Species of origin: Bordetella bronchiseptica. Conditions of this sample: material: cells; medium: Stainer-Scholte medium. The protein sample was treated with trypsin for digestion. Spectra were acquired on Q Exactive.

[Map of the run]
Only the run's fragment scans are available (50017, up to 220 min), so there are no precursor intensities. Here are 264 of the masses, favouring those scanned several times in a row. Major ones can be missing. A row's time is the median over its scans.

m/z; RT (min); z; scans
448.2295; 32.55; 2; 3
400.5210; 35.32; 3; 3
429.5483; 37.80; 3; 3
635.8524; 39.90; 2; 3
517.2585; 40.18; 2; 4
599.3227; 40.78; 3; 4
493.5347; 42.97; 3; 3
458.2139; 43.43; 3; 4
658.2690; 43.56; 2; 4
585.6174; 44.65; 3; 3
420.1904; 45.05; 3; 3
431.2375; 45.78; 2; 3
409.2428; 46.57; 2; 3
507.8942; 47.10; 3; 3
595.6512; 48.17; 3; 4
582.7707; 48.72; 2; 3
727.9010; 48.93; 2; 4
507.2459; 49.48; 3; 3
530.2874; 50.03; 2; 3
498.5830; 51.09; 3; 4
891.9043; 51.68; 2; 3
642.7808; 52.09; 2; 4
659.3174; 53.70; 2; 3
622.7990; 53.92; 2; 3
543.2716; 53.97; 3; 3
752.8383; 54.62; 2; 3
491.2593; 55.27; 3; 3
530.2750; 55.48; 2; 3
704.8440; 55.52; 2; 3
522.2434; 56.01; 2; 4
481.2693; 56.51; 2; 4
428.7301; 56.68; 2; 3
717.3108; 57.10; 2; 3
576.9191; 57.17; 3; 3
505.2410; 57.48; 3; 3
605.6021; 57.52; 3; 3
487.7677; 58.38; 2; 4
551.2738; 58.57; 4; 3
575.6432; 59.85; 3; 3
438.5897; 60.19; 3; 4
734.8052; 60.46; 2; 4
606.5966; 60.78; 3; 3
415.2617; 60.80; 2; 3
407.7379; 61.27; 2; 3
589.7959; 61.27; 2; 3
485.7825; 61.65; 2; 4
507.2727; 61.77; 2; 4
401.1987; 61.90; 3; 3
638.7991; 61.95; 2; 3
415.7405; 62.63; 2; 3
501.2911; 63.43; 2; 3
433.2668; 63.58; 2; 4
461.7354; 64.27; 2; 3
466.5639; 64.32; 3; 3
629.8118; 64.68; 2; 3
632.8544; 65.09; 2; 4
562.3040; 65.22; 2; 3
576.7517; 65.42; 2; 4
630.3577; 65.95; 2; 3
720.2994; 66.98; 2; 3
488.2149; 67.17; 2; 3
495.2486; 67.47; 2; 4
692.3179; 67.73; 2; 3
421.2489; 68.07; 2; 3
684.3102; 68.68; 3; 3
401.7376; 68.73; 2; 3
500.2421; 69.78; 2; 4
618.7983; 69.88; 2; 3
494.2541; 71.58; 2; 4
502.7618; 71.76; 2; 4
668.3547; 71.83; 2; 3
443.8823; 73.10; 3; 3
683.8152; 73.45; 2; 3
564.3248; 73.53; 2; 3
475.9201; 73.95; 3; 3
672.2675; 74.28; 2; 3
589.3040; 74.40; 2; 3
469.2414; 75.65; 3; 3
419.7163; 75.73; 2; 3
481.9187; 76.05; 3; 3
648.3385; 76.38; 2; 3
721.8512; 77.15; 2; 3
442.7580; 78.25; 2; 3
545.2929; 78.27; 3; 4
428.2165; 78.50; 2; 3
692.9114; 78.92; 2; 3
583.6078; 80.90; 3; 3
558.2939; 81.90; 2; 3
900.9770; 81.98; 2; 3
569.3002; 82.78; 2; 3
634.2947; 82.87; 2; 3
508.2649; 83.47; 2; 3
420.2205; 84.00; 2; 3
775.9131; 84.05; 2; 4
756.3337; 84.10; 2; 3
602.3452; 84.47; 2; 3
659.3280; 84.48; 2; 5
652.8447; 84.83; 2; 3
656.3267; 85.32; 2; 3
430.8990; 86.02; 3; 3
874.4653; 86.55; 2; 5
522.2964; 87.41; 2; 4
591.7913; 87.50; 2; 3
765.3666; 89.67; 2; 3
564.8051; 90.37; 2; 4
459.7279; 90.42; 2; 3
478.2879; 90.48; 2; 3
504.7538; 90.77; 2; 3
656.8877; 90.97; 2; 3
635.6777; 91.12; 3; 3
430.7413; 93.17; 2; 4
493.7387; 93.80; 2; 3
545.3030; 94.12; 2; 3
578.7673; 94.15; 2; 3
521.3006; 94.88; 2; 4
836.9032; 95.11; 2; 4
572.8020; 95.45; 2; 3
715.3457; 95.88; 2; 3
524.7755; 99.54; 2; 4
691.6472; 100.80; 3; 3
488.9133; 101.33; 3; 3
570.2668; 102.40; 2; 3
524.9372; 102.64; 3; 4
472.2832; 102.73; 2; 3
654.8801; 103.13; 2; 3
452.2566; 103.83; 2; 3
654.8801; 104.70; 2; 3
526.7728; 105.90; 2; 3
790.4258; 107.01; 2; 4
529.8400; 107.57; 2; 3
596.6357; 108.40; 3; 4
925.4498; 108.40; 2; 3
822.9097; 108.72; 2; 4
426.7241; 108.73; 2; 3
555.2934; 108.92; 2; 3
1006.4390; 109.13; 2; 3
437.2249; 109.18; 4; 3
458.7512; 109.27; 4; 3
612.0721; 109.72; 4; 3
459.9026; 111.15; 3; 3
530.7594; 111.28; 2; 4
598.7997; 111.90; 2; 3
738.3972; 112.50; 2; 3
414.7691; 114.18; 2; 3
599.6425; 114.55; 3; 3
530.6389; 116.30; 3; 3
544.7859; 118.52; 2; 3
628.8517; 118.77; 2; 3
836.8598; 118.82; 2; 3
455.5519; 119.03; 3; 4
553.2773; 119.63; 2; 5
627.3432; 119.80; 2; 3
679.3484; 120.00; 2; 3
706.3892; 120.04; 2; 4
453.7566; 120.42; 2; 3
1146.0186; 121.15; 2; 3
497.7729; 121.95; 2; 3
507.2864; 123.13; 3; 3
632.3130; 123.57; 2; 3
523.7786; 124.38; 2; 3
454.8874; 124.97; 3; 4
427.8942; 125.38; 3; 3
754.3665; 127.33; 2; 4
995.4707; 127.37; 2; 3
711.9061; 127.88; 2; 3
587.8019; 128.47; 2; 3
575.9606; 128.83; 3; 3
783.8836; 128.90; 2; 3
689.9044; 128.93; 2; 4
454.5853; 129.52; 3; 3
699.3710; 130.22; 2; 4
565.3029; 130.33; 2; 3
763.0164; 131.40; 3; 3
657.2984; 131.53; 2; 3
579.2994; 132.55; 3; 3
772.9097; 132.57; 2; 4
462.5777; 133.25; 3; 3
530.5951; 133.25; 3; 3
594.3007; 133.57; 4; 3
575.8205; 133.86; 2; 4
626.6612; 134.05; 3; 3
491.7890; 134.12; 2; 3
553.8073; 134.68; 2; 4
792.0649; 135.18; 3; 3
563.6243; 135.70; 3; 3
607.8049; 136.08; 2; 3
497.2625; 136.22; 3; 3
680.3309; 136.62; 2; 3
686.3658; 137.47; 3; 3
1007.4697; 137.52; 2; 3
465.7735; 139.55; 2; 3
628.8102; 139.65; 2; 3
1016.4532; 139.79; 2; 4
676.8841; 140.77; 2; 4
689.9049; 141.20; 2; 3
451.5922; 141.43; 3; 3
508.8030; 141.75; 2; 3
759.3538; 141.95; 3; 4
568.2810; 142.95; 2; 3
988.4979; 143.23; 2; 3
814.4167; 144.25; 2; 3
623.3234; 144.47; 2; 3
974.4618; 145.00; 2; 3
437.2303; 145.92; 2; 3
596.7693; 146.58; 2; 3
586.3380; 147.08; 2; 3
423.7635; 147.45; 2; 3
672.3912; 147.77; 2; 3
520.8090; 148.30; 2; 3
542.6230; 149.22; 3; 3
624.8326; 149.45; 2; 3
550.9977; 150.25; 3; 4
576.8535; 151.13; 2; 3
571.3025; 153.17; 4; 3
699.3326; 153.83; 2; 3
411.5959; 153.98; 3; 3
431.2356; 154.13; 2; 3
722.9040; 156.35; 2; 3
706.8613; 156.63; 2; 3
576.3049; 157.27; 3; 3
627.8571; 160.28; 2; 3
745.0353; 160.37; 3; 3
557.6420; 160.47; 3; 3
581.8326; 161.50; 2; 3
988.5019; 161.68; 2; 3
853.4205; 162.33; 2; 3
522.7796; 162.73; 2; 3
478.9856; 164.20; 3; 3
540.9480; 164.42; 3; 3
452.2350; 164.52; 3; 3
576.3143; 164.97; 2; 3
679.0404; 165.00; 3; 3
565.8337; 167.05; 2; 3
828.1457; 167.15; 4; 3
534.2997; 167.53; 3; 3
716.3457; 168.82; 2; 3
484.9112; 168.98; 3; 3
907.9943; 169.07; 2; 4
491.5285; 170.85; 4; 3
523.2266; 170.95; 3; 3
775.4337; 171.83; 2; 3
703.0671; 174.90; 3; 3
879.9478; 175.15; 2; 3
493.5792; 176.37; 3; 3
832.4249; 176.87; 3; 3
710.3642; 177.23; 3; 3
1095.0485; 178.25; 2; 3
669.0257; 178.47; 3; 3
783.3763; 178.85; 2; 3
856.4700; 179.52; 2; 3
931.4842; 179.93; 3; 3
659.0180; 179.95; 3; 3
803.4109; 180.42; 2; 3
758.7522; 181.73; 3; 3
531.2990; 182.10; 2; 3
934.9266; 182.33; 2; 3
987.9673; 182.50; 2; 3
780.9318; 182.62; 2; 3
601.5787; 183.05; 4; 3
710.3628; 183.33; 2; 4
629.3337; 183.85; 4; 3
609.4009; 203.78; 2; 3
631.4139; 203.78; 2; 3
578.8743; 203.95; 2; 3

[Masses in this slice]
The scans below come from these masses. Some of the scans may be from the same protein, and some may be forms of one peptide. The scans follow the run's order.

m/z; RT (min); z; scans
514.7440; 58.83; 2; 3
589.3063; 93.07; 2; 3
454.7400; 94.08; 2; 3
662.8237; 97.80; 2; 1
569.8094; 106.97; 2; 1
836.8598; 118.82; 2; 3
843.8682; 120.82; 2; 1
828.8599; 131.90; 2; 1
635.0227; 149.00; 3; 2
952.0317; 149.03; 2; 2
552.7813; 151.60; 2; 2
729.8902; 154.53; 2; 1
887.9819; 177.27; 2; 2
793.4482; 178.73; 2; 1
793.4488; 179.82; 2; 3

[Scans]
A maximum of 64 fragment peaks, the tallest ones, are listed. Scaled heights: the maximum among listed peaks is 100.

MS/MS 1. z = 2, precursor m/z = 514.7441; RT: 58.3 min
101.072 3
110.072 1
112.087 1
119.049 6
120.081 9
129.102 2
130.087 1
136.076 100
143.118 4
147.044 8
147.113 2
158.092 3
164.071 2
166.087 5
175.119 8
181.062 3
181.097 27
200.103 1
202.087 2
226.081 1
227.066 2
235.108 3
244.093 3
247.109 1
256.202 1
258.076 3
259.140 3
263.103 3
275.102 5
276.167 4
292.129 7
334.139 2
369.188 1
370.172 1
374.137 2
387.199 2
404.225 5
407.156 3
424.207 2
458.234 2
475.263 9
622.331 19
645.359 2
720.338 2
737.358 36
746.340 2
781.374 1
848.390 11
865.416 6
Peptide: YQDFAQTR
Conf.: 99%
Close rivals: n/a
Source protein: Thiazole synthase (thiG, Q7WF21)
Peak annotations:
101.072	imm Q
112.087	imm R-NH3
120.081	imm F
136.076	imm Y
158.092	y_1-NH3
175.119	y_1
200.103	internal AQ
235.108	internal DF-CO
244.093	internal QD
259.140	y_2-NH3
263.103	internal DF
275.102	b_2-NH3
276.167	y_2
292.129	b_2
334.139	internal DFA
387.199	y_3-NH3
404.225	y_3
407.156	b_3
424.207	y_7-H2O 2+
458.234	y_4-NH3
475.263	y_4
622.331	y_5
720.338	y_6-NH3
737.358	y_6
848.390	y_7-NH3
865.416	y_7

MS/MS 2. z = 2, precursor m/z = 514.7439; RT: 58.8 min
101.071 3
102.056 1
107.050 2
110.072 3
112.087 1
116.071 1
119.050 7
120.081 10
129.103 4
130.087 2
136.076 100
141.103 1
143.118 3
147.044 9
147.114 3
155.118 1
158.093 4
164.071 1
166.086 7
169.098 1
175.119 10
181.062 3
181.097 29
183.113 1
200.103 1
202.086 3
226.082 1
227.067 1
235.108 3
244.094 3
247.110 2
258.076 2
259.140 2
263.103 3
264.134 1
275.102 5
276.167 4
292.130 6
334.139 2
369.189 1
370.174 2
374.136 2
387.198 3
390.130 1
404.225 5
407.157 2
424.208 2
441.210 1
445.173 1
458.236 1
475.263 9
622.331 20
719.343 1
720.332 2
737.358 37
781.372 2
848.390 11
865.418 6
Same precursor as scan 1. Shared peaks include that scan's b_3, y_1, y_2, y_3, y_4, y_5, y_6 and y_7.
Peptide: YQDFAQTR
Conf.: 99%
Close rivals: n/a
Source protein: Thiazole synthase (thiG, Q7WF21)
Peak annotations:
101.071	imm Q
112.087	imm R-NH3
120.081	imm F
136.076	imm Y
158.093	y_1-NH3
175.119	y_1
200.103	internal AQ
235.108	internal DF-CO
244.094	internal QD
259.140	y_2-NH3
263.103	internal DF
264.134	a_2
275.102	b_2-NH3
276.167	y_2
292.130	b_2
334.139	internal DFA
387.198	y_3-NH3
390.130	b_3-NH3
404.225	y_3
407.157	b_3
424.208	y_7-H2O 2+
458.236	y_4-NH3
475.263	y_4
622.331	y_5
719.343	y_6-H2O
720.332	y_6-NH3
737.358	y_6
848.390	y_7-NH3
865.418	y_7

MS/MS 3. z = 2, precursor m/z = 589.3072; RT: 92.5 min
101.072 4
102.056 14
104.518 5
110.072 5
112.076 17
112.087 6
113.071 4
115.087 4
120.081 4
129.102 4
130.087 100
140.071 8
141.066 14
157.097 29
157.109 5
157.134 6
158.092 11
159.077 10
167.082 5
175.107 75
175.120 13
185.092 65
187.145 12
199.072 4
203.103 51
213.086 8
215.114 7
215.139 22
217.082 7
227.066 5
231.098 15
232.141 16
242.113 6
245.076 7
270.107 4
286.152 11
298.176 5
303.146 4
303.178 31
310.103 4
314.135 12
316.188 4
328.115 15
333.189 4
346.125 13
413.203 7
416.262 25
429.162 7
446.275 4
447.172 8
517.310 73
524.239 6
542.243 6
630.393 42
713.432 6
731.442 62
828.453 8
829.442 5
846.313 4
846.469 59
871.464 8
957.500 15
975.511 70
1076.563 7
Peptide: TTEDTLTIAGR
Conf.: 99%
Close rivals: n/a
Source protein: Thiazole synthase (thiG, Q7WF21)
Peak annotations:
102.056	imm E
112.087	imm R-NH3
157.109	y_1-H2O
158.092	y_1-NH3
175.107	a_2
175.120	y_1
185.092	b_2-H2O
187.145	internal TL-CO
199.072	internal DT-H2O
203.103	b_2
213.086	internal TE-H2O
215.114	y_2-NH3
215.139	internal TL
217.082	internal DT
227.066	internal ED-H2O
231.098	internal TE
232.141	y_2
245.076	internal ED
286.152	y_3-NH3
298.176	internal TLT-H2O
303.178	y_3
314.135	b_3-H2O
316.188	internal TLT
328.115	internal TED-H2O
346.125	internal TED
416.262	y_4
429.162	b_4-H2O
447.172	b_4
517.310	y_5
630.393	y_6
713.432	y_7-H2O
731.442	y_7
828.453	y_8-H2O
829.442	y_8-NH3
846.469	y_8
957.500	y_9-H2O
975.511	y_9
1076.563	y_10

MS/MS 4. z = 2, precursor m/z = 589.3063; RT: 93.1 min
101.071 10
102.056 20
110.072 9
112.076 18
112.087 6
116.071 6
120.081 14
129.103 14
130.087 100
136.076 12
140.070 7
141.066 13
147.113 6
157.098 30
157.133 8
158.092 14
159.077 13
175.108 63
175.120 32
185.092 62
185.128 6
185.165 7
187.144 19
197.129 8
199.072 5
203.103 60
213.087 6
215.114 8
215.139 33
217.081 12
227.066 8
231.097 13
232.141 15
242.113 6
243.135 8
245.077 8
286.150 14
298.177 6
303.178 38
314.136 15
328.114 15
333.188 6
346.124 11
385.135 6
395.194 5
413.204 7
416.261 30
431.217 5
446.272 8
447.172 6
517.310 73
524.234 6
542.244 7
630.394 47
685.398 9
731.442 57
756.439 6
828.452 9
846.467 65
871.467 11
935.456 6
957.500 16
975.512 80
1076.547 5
The same precursor as scan 3. The peaks in common include scan 3's y_2, y_3, y_4, y_5, y_6, y_7, y_8 and y_9.
Peptide: TTEDTLTIAGR
Conf.: 99%
Close rivals: n/a
Source protein: Thiazole synthase (thiG, Q7WF21)
Peak annotations:
102.056	imm E
112.087	imm R-NH3
157.133	internal IA-CO
158.092	y_1-NH3
175.108	a_2
175.120	y_1
185.092	b_2-H2O
185.128	internal IA
187.144	internal TL-CO
197.129	internal TL-H2O
199.072	internal DT-H2O
203.103	b_2
213.087	internal TE-H2O
215.114	y_2-NH3
215.139	internal TL
217.081	internal DT
227.066	internal ED-H2O
231.097	internal TE
232.141	y_2
245.077	internal ED
286.150	y_3-NH3
303.178	y_3
314.136	b_3-H2O
328.114	internal TED-H2O
346.124	internal TED
416.261	y_4
431.217	internal DTLT
447.172	b_4
517.310	y_5
630.394	y_6
731.442	y_7
828.452	y_8-H2O
846.467	y_8
957.500	y_9-H2O
975.512	y_9

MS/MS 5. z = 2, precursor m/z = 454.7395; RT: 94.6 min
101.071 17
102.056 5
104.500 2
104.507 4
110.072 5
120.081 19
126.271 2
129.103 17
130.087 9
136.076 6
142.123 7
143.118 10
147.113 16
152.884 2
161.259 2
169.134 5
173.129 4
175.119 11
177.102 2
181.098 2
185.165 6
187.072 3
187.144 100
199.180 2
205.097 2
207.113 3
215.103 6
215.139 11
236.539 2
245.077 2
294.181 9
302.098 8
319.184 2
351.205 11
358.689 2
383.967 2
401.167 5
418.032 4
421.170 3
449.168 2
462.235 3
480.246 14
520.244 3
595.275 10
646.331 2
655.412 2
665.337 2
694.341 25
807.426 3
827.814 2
Peptide: TLVDEGFK
Conf.: 99%
Close rivals: n/a
Source protein: Thiazole synthase (thiG, Q7WF21)
Peak annotations:
102.056	imm E
120.081	imm F
129.103	y_1-H2O
130.087	y_1-NH3
147.113	y_1
177.102	internal GF-CO
187.072	internal EG
187.144	a_2
205.097	internal GF
215.103	internal VD
215.139	b_2
245.077	internal DE
294.181	y_2
302.098	internal DEG
351.205	y_3
401.167	internal VDEG
449.168	internal DEGF
462.235	y_4-H2O
480.246	y_4
595.275	y_5
694.341	y_6
807.426	y_7

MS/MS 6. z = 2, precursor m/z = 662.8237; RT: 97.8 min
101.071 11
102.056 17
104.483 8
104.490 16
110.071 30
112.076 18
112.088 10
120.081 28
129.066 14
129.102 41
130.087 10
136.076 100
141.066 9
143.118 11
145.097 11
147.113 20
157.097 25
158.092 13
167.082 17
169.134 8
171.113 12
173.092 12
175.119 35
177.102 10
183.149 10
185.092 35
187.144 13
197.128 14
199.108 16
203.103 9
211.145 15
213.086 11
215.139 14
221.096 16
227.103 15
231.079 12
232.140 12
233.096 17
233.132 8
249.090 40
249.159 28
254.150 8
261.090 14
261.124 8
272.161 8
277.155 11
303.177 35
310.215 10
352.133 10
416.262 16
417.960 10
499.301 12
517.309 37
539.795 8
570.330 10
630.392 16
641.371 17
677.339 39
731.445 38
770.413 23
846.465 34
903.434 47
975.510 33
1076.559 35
Against scan 3, this peptide measures about 147.03 Da heavier. The peaks in common include that scan's y_3, y_4, y_5, y_6, y_7, y_8, y_9 and y_10.
Peptide: M[Oxidation]TTEDTLTIAGR
Conf.: 99%
Close rivals: n/a
Source protein: Thiazole synthase (thiG, Q7WF21)
Peak annotations:
102.056	imm E
112.088	imm R-NH3
158.092	y_1-NH3
175.119	y_1
185.092	b_2-CH4SO
221.096	a_2
231.079	b_2-H2O
232.140	y_2
249.090	b_2
303.177	y_3
416.262	y_4
499.301	y_5-H2O
517.309	y_5
630.392	y_6
731.445	y_7
846.465	y_8
975.510	y_9
1076.559	y_10

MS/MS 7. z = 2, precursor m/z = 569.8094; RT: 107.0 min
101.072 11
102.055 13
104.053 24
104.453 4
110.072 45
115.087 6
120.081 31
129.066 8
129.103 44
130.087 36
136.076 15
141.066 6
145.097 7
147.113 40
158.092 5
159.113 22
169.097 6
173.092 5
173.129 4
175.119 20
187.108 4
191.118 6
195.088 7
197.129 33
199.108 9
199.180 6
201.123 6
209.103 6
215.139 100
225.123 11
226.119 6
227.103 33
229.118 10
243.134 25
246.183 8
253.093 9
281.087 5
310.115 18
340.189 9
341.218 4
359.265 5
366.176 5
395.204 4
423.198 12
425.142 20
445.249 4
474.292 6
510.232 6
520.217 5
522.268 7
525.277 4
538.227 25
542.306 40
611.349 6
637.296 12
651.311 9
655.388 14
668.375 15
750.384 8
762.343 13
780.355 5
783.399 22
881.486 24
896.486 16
Peptide: ELLDGHDLVK
Conf.: 99%
Close rivals: n/a
Source protein: Thiazole synthase (thiG, Q7WF21)
Peak annotations:
102.055	a_1
110.072	imm H
129.103	y_1-H2O
130.087	y_1-NH3
147.113	y_1
215.139	a_2
225.123	b_2-H2O
243.134	b_2
246.183	y_2
310.115	internal DGH
359.265	y_3
366.176	internal HDL
423.198	internal LDGH
425.142	internal DGHD
474.292	y_4
611.349	y_5
668.375	y_6
762.343	b_7-H2O
780.355	b_7
783.399	y_7
896.486	y_8
Another precursor seems to contribute: AGMPELPAAQR, charge 2, m/z 570.80; its peaks: b_2 129.066, y_1 175.119, y_4 445.249, y_5 542.306, y_6 655.388, y_8 881.486

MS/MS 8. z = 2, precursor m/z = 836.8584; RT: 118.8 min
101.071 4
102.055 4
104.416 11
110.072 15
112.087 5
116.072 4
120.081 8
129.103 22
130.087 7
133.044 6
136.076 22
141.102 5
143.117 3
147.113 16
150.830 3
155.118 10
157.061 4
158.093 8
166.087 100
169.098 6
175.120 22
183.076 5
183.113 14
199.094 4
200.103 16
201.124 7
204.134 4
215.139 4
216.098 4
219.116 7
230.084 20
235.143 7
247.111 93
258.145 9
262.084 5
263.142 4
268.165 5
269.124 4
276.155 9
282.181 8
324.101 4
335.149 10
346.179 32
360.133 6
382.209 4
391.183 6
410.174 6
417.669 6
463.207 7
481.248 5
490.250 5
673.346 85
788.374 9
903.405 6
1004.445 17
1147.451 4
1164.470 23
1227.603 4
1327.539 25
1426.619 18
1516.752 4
Peptide: VM[Oxidation]VYC[Carbamidomethyl]TDDPIQC[Carbamidomethyl]R
Conf.: 99%
Close rivals: n/a
Source protein: Thiazole synthase (thiG, Q7WF21)
Peak annotations:
101.071	imm Q
112.087	imm R-NH3
133.044	imm C(cam)
136.076	imm Y
158.093	y_1-NH3
175.120	y_1
183.113	b_2-CH4SO
219.116	a_2
235.143	internal VY-CO
247.111	b_2
262.084	internal C[Carbamidomethyl]T
263.142	internal VY
282.181	b_3-CH4SO
324.101	internal YC[Carbamidomethyl]
335.149	y_2
346.179	b_3
410.174	internal M[Oxidation]VY
463.207	y_3
673.346	y_5
788.374	y_6
903.405	y_7
1004.445	y_8
1147.451	y_9-NH3
1164.470	y_9
1327.539	y_10
1426.619	y_11

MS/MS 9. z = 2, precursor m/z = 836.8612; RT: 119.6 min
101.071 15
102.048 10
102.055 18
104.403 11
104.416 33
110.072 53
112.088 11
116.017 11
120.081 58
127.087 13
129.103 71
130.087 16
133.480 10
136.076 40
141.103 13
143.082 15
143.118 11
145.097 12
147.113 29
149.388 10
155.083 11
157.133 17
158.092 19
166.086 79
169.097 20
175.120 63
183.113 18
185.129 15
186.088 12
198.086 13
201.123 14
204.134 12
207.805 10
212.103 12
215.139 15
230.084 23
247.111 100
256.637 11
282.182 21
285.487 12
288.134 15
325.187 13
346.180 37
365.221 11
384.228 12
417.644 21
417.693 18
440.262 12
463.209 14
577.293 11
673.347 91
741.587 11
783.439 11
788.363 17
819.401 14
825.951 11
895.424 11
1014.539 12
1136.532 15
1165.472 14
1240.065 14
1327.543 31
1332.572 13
The same precursor as scan 8. The peaks in common include scan 8's b_2, b_3, y_1, y_3, y_5 and y_10.
Peptide: VM[Oxidation]VYC[Carbamidomethyl]TDDPIQC[Carbamidomethyl]R
Conf.: 99%
Close rivals: n/a
Source protein: Thiazole synthase (thiG, Q7WF21)
Peak annotations:
101.071	imm Q
112.088	imm R-NH3
136.076	imm Y
158.092	y_1-NH3
175.120	y_1
183.113	b_2-CH4SO
247.111	b_2
282.182	b_3-CH4SO
346.180	b_3
463.209	y_3
673.347	y_5
1327.543	y_10

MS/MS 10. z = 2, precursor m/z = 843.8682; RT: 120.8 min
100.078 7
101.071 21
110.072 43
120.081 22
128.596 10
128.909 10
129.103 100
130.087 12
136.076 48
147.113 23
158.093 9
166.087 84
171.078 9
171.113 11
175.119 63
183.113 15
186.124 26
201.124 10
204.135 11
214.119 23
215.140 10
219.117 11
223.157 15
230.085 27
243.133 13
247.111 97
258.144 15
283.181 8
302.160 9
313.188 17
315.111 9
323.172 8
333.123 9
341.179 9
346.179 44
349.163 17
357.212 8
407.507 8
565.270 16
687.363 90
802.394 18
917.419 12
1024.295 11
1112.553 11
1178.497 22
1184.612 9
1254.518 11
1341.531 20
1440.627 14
Relative to scan 9, this peptide measures about 14.01 Da heavier. Shared peaks include scan 9's b_2, b_3 and y_1. Shifted by that mass: scan 9's y_5 to 687.363.
Peptide: VM[Oxidation]VYC[Carbamidomethyl]TDDPIQC[Propionamide]R
Conf.: 90%
Close rivals: n/a
Source protein: Thiazole synthase (thiG, Q7WF21)
Peak annotations:
101.071	imm Q
136.076	imm Y
158.093	y_1-NH3
175.119	y_1
183.113	b_2-CH4SO
219.117	a_2
247.111	b_2
346.179	b_3
349.163	y_2
687.363	y_5
802.394	y_6
917.419	y_7
1178.497	y_9
1440.627	y_11

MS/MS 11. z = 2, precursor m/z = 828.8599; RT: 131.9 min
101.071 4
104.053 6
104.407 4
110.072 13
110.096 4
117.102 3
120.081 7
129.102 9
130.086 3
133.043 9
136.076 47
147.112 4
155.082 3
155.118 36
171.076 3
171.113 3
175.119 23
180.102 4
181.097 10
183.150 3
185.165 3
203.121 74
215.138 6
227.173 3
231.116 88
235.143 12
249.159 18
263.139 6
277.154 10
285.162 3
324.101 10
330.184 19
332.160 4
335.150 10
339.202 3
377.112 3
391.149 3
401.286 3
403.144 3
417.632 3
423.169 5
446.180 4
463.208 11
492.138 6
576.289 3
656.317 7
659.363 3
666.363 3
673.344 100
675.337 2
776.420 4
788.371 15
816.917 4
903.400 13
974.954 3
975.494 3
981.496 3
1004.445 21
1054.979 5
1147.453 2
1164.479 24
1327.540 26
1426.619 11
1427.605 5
Relative to scan 8, the neutral mass is about 16.00 Da lighter. The peaks in common include that scan's y_3, y_5, y_6, y_7, y_8, y_9, y_10 and y_11. Shifted by that mass: that scan's b_2 to 231.116, b_3 to 330.184.
Peptide: VMVYC[Carbamidomethyl]TDDPIQC[Carbamidomethyl]R
Conf.: 99%
Close rivals: n/a
Source protein: Thiazole synthase (thiG, Q7WF21)
Peak annotations:
101.071	imm Q
104.053	imm M
133.043	imm C(cam)
136.076	imm Y
175.119	y_1
203.121	a_2
231.116	b_2
235.143	internal VY-CO
263.139	internal VY
324.101	internal YC[Carbamidomethyl]
330.184	b_3
335.150	y_2
339.202	internal PIQ
377.112	internal C[Carbamidomethyl]TD
423.169	internal VYC[Carbamidomethyl]
446.180	y_3-NH3
463.208	y_3
492.138	internal C[Carbamidomethyl]TDD
576.289	y_4
656.317	y_5-NH3
673.344	y_5
788.371	y_6
903.400	y_7
1004.445	y_8
1147.453	y_9-NH3
1164.479	y_9
1327.540	y_10
1426.619	y_11

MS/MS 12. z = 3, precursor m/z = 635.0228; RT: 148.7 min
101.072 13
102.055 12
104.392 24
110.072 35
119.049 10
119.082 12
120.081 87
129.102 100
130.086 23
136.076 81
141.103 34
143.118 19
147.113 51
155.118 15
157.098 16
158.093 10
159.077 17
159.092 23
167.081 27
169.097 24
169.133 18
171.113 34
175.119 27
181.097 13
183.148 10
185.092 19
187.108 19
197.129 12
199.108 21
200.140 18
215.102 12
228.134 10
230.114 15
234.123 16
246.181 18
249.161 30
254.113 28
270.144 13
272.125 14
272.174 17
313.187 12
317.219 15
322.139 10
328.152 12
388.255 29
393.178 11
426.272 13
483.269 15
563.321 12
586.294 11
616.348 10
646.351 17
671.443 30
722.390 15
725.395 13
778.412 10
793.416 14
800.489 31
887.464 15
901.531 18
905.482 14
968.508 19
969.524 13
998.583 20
Peptide: KLYSAAPSSPTEGLIAAVK
Conf.: 99%
Close rivals: n/a
Source protein: Thiazole synthase (thiG, Q7WF21)
Peak annotations:
102.055	imm E
129.102	y_1-H2O
130.086	y_1-NH3
136.076	imm Y
147.113	y_1
230.114	internal SAA
246.181	y_2
254.113	internal PSS-H2O
272.125	internal PSS
317.219	y_3
322.139	internal YSA
328.152	internal PTE
388.255	y_4
393.178	internal YSAA
563.321	b_5
616.348	b_6-H2O
671.443	y_7
800.489	y_8
887.464	b_9-H2O
901.531	y_9
905.482	b_9
998.583	y_10

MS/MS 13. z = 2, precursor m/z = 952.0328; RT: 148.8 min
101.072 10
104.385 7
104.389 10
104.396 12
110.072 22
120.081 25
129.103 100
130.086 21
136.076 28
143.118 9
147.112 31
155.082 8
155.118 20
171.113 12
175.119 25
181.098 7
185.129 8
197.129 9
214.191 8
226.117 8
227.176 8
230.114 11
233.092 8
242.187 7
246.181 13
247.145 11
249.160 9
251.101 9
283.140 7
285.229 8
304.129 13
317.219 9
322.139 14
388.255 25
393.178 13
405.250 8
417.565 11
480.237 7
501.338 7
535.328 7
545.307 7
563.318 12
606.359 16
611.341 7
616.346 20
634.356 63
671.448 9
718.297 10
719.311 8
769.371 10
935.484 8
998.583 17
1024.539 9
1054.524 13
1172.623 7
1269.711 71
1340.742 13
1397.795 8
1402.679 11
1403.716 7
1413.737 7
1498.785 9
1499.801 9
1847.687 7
The same neutral mass as scan 12, in a different charge state and at about the same time. Shared peaks include that scan's b_5, y_1, y_2, y_3, y_4, y_7 and y_10.
Peptide: KLYSAAPSSPTEGLIAAVK
Conf.: 99%
Close rivals: n/a
Source protein: Thiazole synthase (thiG, Q7WF21)
Peak annotations:
129.103	y_1-H2O
130.086	y_1-NH3
136.076	imm Y
143.118	internal GL-CO
147.112	y_1
171.113	internal GL
185.129	internal IA
214.191	a_2
227.176	internal LI
230.114	internal SAA
233.092	internal YS-H2O
242.187	b_2
246.181	y_2
251.101	internal YS
304.129	internal YSA-H2O
317.219	y_3
322.139	internal YSA
388.255	y_4
393.178	internal YSAA
405.250	b_3
501.338	y_5
545.307	b_5-H2O
563.318	b_5
606.359	a_6
611.341	internal PTEGLI
616.346	b_6-H2O
634.356	b_6
671.448	y_7
998.583	y_10
1269.711	y_13
1340.742	y_14

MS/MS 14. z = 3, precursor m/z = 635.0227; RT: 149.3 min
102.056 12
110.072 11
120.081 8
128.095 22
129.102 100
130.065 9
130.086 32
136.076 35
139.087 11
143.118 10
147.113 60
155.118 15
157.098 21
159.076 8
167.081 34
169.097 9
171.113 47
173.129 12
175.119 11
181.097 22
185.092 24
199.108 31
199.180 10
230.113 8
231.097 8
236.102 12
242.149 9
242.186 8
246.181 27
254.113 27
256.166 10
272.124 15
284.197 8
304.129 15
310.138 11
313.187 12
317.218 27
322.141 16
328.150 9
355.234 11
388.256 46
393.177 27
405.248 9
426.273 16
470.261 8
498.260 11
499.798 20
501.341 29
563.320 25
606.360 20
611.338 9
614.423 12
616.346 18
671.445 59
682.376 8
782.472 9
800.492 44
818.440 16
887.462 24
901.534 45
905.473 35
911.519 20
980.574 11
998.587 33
Same precursor as scan 12. Recurring here: scan 12's y_1, y_2, y_3, y_4, y_7, y_8, y_9 and y_10.
Peptide: KLYSAAPSSPTEGLIAAVK
Conf.: 99%
Close rivals: n/a
Source protein: Thiazole synthase (thiG, Q7WF21)
Peak annotations:
102.056	imm E
129.102	y_1-H2O
130.086	y_1-NH3
136.076	imm Y
143.118	internal GL-CO
147.113	y_1
157.098	internal PS-CO
159.076	internal SA
167.081	internal PS-H2O
169.097	internal AP
171.113	internal GL
181.097	internal PT-H2O
185.092	internal PS
199.108	internal PT
230.113	internal SAA
231.097	internal TE
242.149	internal AAV
242.186	b_2
246.181	y_2
254.113	internal PSS-H2O
256.166	internal IAA
272.124	internal PSS
284.197	internal GLI
304.129	internal YSA-H2O
310.138	internal PTE-H2O
317.218	y_3
322.141	internal YSA
328.150	internal PTE
355.234	internal GLIA
388.256	y_4
393.177	internal YSAA
405.248	b_3
499.798	y_10 2+
501.341	y_5
563.320	b_5
611.338	internal PTEGLI
614.423	y_6
616.346	b_6-H2O
671.445	y_7
782.472	y_8-H2O
800.492	y_8
818.440	b_8
887.462	b_9-H2O
901.534	y_9
905.473	b_9
980.574	y_10-H2O
998.587	y_10

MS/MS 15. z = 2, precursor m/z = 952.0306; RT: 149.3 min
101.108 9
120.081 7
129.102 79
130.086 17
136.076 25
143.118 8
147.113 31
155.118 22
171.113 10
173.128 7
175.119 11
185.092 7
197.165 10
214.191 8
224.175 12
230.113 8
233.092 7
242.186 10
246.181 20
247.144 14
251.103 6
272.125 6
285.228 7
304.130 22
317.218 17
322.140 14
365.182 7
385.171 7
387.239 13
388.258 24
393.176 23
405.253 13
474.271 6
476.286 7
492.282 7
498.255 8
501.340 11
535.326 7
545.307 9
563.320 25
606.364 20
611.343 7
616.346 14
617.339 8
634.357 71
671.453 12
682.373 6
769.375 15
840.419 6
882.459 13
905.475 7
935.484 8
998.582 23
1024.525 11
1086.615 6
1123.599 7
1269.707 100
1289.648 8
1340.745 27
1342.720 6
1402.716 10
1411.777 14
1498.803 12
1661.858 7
Same neutral mass as scan 12, in a different charge state. The peaks in common include that scan's b_5, b_9, y_1, y_2, y_3, y_4, y_7 and y_10.
Peptide: KLYSAAPSSPTEGLIAAVK
Conf.: 99%
Close rivals: n/a
Source protein: Thiazole synthase (thiG, Q7WF21)
Peak annotations:
101.108	a_1
129.102	y_1-H2O
130.086	y_1-NH3
136.076	imm Y
143.118	internal GL-CO
147.113	y_1
171.113	internal GL
185.092	internal PS
214.191	a_2
224.175	b_2-H2O
230.113	internal SAA
233.092	internal YS-H2O
242.186	b_2
246.181	y_2
251.103	internal YS
272.125	internal PSS
304.130	internal YSA-H2O
317.218	y_3
322.140	internal YSA
385.171	internal PTEG
387.239	b_3-H2O
388.258	y_4
393.176	internal YSAA
405.253	b_3
474.271	b_4-H2O
492.282	b_4
498.255	internal PTEGL
501.340	y_5
535.326	a_5
545.307	b_5-H2O
563.320	b_5
606.364	a_6
611.343	internal PTEGLI
616.346	b_6-H2O
617.339	b_6-NH3
634.357	b_6
671.453	y_7
905.475	b_9
998.582	y_10
1269.707	y_13
1289.648	b_13
1340.745	y_14
1402.716	b_14
1411.777	y_15
1498.803	y_16
1661.858	y_17

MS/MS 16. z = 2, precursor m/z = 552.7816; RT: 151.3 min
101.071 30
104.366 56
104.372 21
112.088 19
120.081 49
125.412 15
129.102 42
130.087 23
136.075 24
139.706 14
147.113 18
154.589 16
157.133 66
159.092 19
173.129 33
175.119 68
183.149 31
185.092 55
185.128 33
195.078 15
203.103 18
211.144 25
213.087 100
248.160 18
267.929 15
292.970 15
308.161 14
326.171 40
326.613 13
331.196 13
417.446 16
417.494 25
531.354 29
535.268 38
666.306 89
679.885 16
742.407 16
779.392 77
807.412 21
Peptide: DPILMASAMR
Conf.: 99%
Close rivals: n/a
Source protein: Thiazole synthase (thiG, Q7WF21)
Peak annotations:
112.088	imm R-NH3
175.119	y_1
185.092	a_2
195.078	b_2-H2O
213.087	b_2
308.161	b_3-H2O
326.171	b_3
535.268	y_5
666.306	y_6
779.392	y_7

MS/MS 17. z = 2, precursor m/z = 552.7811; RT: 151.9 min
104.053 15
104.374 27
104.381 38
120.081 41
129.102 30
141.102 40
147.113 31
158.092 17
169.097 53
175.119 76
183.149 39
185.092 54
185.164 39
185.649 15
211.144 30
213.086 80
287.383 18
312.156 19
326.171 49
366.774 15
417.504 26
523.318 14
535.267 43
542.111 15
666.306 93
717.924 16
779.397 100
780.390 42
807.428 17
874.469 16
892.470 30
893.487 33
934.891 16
The same precursor as scan 16. Shared peaks include scan 16's b_2, b_3, y_1, y_5, y_6 and y_7.
Peptide: DPILMASAMR
Conf.: 99%
Close rivals: n/a
Source protein: Thiazole synthase (thiG, Q7WF21)
Peak annotations:
104.053	imm M
158.092	y_1-NH3
175.119	y_1
183.149	internal PI-CO
185.092	a_2
211.144	internal PI
213.086	b_2
326.171	b_3
535.267	y_5
666.306	y_6
779.397	y_7
874.469	y_8-H2O
892.470	y_8

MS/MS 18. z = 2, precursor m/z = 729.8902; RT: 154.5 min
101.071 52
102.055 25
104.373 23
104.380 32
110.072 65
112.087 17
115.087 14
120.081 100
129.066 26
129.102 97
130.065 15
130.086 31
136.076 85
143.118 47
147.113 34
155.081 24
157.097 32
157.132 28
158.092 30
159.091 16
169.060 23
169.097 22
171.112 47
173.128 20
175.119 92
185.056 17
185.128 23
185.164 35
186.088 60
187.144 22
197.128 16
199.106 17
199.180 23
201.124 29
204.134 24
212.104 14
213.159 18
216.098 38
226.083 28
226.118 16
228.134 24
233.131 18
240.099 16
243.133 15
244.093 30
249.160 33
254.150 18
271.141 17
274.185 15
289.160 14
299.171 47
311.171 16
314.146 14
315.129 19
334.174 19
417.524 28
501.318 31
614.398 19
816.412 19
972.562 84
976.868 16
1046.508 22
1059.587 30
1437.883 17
Peptide: GVNESPNFILVNR
Conf.: 99%
Close rivals: n/a
Source protein: NMT1/THI5-like protein (L490_3386, A0ABR4RDR0)
Peak annotations:
102.055	imm E
112.087	imm R-NH3
120.081	imm F
129.102	a_2
157.097	b_2
158.092	y_1-NH3
175.119	y_1
271.141	b_3
289.160	y_2
501.318	y_4
614.398	y_5
972.562	y_8
1059.587	y_9

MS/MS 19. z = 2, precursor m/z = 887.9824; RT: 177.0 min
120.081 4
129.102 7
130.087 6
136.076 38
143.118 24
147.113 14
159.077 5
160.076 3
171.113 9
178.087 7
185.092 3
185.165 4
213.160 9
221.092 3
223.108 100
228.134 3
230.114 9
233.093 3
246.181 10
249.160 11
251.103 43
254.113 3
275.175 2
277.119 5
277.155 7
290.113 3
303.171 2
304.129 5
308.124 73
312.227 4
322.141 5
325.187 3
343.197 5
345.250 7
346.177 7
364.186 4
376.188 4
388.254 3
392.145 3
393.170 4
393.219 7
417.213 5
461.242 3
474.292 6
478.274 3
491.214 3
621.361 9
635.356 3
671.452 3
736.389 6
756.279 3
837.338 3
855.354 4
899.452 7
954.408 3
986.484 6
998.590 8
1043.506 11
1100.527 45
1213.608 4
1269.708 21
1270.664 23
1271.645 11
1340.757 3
Relative to scan 14, the neutral mass is about 128.10 Da lighter. Shared peaks include scan 14's y_1, y_2, y_4, y_7 and y_10. Shifted by that mass: that scan's b_3 to 277.155 (b_2 here).
Peptide: LYSAAPSSPTEGLIAAVK
Conf.: 99%
Close rivals: n/a
Source protein: Thiazole synthase (thiG, Q7WF21)
Peak annotations:
129.102	y_1-H2O
130.087	y_1-NH3
136.076	imm Y
147.113	y_1
230.114	internal SAA
246.181	y_2
249.160	a_2
277.155	b_2
304.129	internal YSA-H2O
322.141	internal YSA
346.177	b_3-H2O
364.186	b_3
388.254	y_4
417.213	b_4-H2O
635.356	y_13 2+
671.452	y_7
998.590	y_10
1269.708	y_13

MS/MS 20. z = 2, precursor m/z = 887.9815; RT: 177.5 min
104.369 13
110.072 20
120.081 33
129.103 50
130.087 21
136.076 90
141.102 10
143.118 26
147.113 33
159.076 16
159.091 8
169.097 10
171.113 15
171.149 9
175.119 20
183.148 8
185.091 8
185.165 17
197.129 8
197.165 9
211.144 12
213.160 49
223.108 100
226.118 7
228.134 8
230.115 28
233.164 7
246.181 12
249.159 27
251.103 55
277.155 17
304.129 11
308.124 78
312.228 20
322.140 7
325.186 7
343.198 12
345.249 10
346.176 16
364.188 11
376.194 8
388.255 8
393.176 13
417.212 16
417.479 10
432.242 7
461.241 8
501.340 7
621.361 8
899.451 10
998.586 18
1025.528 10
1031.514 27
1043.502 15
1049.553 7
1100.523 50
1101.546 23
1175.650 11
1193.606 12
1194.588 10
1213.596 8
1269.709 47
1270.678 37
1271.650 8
Same precursor as scan 19. Shared peaks include scan 19's b_2, b_3, y_1, y_2, y_4, y_10 and y_13.
Peptide: LYSAAPSSPTEGLIAAVK
Conf.: 90%
Close rivals: n/a
Source protein: Thiazole synthase (thiG, Q7WF21)
Peak annotations:
129.103	y_1-H2O
130.087	y_1-NH3
136.076	imm Y
147.113	y_1
230.115	internal SAA
246.181	y_2
249.159	a_2
277.155	b_2
304.129	internal YSA-H2O
322.140	internal YSA
346.176	b_3-H2O
364.188	b_3
388.255	y_4
393.176	internal YSAA
417.212	b_4-H2O
501.340	y_5
998.586	y_10
1269.709	y_13

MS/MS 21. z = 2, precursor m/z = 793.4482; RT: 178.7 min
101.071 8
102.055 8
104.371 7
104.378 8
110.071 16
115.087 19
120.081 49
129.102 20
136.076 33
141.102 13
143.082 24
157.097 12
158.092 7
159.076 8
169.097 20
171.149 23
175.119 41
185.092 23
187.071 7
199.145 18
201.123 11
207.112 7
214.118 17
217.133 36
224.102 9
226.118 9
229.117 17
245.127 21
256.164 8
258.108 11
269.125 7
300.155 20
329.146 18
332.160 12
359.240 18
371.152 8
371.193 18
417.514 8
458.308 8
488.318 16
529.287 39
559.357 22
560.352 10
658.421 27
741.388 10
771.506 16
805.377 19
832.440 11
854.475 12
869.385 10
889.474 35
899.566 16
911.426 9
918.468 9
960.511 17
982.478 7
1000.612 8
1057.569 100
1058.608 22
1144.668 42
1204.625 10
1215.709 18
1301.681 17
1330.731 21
Peptide: AALDASGTQIVTVAIR
Conf.: 99%
Close rivals: n/a
Source protein: Thiazole synthase (thiG, Q7WF21)
Peak annotations:
101.071	imm Q
115.087	a_2
143.082	b_2
158.092	y_1-NH3
175.119	y_1
256.164	b_3
300.155	internal ALD
359.240	y_3
371.193	b_4
458.308	y_4
559.357	y_5
658.421	y_6
771.506	y_7
899.566	y_8
1000.612	y_9
1144.668	y_11
1215.709	y_12
1330.731	y_13
Another precursor seems to contribute: VVSPFPAGGATDVLTR, charge 2, m/z 793.93; its peaks: b_2 199.145, y_4 488.318, y_9 889.474, y_10 960.511, y_11 1057.569, y_12 1204.625, y_13 1301.681

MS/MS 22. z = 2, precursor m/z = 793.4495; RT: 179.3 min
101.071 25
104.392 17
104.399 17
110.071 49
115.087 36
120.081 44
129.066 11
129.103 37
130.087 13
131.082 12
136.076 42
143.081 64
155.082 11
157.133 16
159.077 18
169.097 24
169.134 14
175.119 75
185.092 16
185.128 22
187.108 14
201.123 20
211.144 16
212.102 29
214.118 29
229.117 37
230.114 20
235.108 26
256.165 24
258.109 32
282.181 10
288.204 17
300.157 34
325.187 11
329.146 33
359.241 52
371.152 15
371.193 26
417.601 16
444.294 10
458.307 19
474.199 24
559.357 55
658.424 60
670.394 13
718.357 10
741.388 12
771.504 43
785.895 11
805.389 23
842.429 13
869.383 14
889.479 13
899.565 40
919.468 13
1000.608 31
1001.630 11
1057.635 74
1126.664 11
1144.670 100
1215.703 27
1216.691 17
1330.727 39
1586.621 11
Same precursor as scan 21. The peaks in common include scan 21's y_5, y_6, y_7, y_8, y_9, y_11, y_12 and y_13.
Peptide: AALDASGTQIVTVAIR
Conf.: 99%
Close rivals: n/a
Source protein: Thiazole synthase (thiG, Q7WF21)
Peak annotations:
101.071	imm Q
115.087	a_2
131.082	internal AS-CO
143.081	b_2
157.133	internal AL-CO
159.077	internal AS
175.119	y_1
185.128	internal AL
201.123	internal VT
212.102	internal TQ-H2O
229.117	internal LD
230.114	internal TQ
256.165	b_3
288.204	y_2
300.157	internal ALD
359.241	y_3
371.193	b_4
458.307	y_4
559.357	y_5
658.424	y_6
771.504	y_7
899.565	y_8
1000.608	y_9
1057.635	y_10
1126.664	y_11-H2O
1144.670	y_11
1215.703	y_12
1330.727	y_13

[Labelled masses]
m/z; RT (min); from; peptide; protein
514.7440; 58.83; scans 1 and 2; YQDFAQTR; thiG
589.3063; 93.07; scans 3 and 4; TTEDTLTIAGR; thiG
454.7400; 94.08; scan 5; TLVDEGFK; thiG
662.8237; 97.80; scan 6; M[Oxidation]TTEDTLTIAGR; thiG
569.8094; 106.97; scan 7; ELLDGHDLVK; thiG
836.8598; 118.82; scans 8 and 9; VM[Oxidation]VYC[Carbamidomethyl]TDDPIQC[Carbamidomethyl]R; thiG
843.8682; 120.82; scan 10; VM[Oxidation]VYC[Carbamidomethyl]TDDPIQC[Propionamide]R; thiG
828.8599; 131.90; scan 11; VMVYC[Carbamidomethyl]TDDPIQC[Carbamidomethyl]R; thiG
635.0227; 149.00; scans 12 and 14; KLYSAAPSSPTEGLIAAVK; thiG
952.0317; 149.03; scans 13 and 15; KLYSAAPSSPTEGLIAAVK; thiG
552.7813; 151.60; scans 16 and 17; DPILMASAMR; thiG
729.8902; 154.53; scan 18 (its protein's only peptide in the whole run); GVNESPNFILVNR; NMT1/THI5-like protein (A0ABR4RDR0) (rests on one peptide)
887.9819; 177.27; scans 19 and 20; LYSAAPSSPTEGLIAAVK; thiG
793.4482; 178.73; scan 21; AALDASGTQIVTVAIR; thiG
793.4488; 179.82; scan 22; AALDASGTQIVTVAIR; thiG

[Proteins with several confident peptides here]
- Scans 1, 2, 3, 4, 5, 6, 7, 8, 9, 10, 11, 12, 13, 14, 15, 16, 17, 19, 20, 21 and 22: 10 peptides of Thiazole synthase (thiG, Q7WF21). These scans cover residues 1-12, 25-48, 94-103, 126-146, 220-229 and 247-265 of its 265 residues.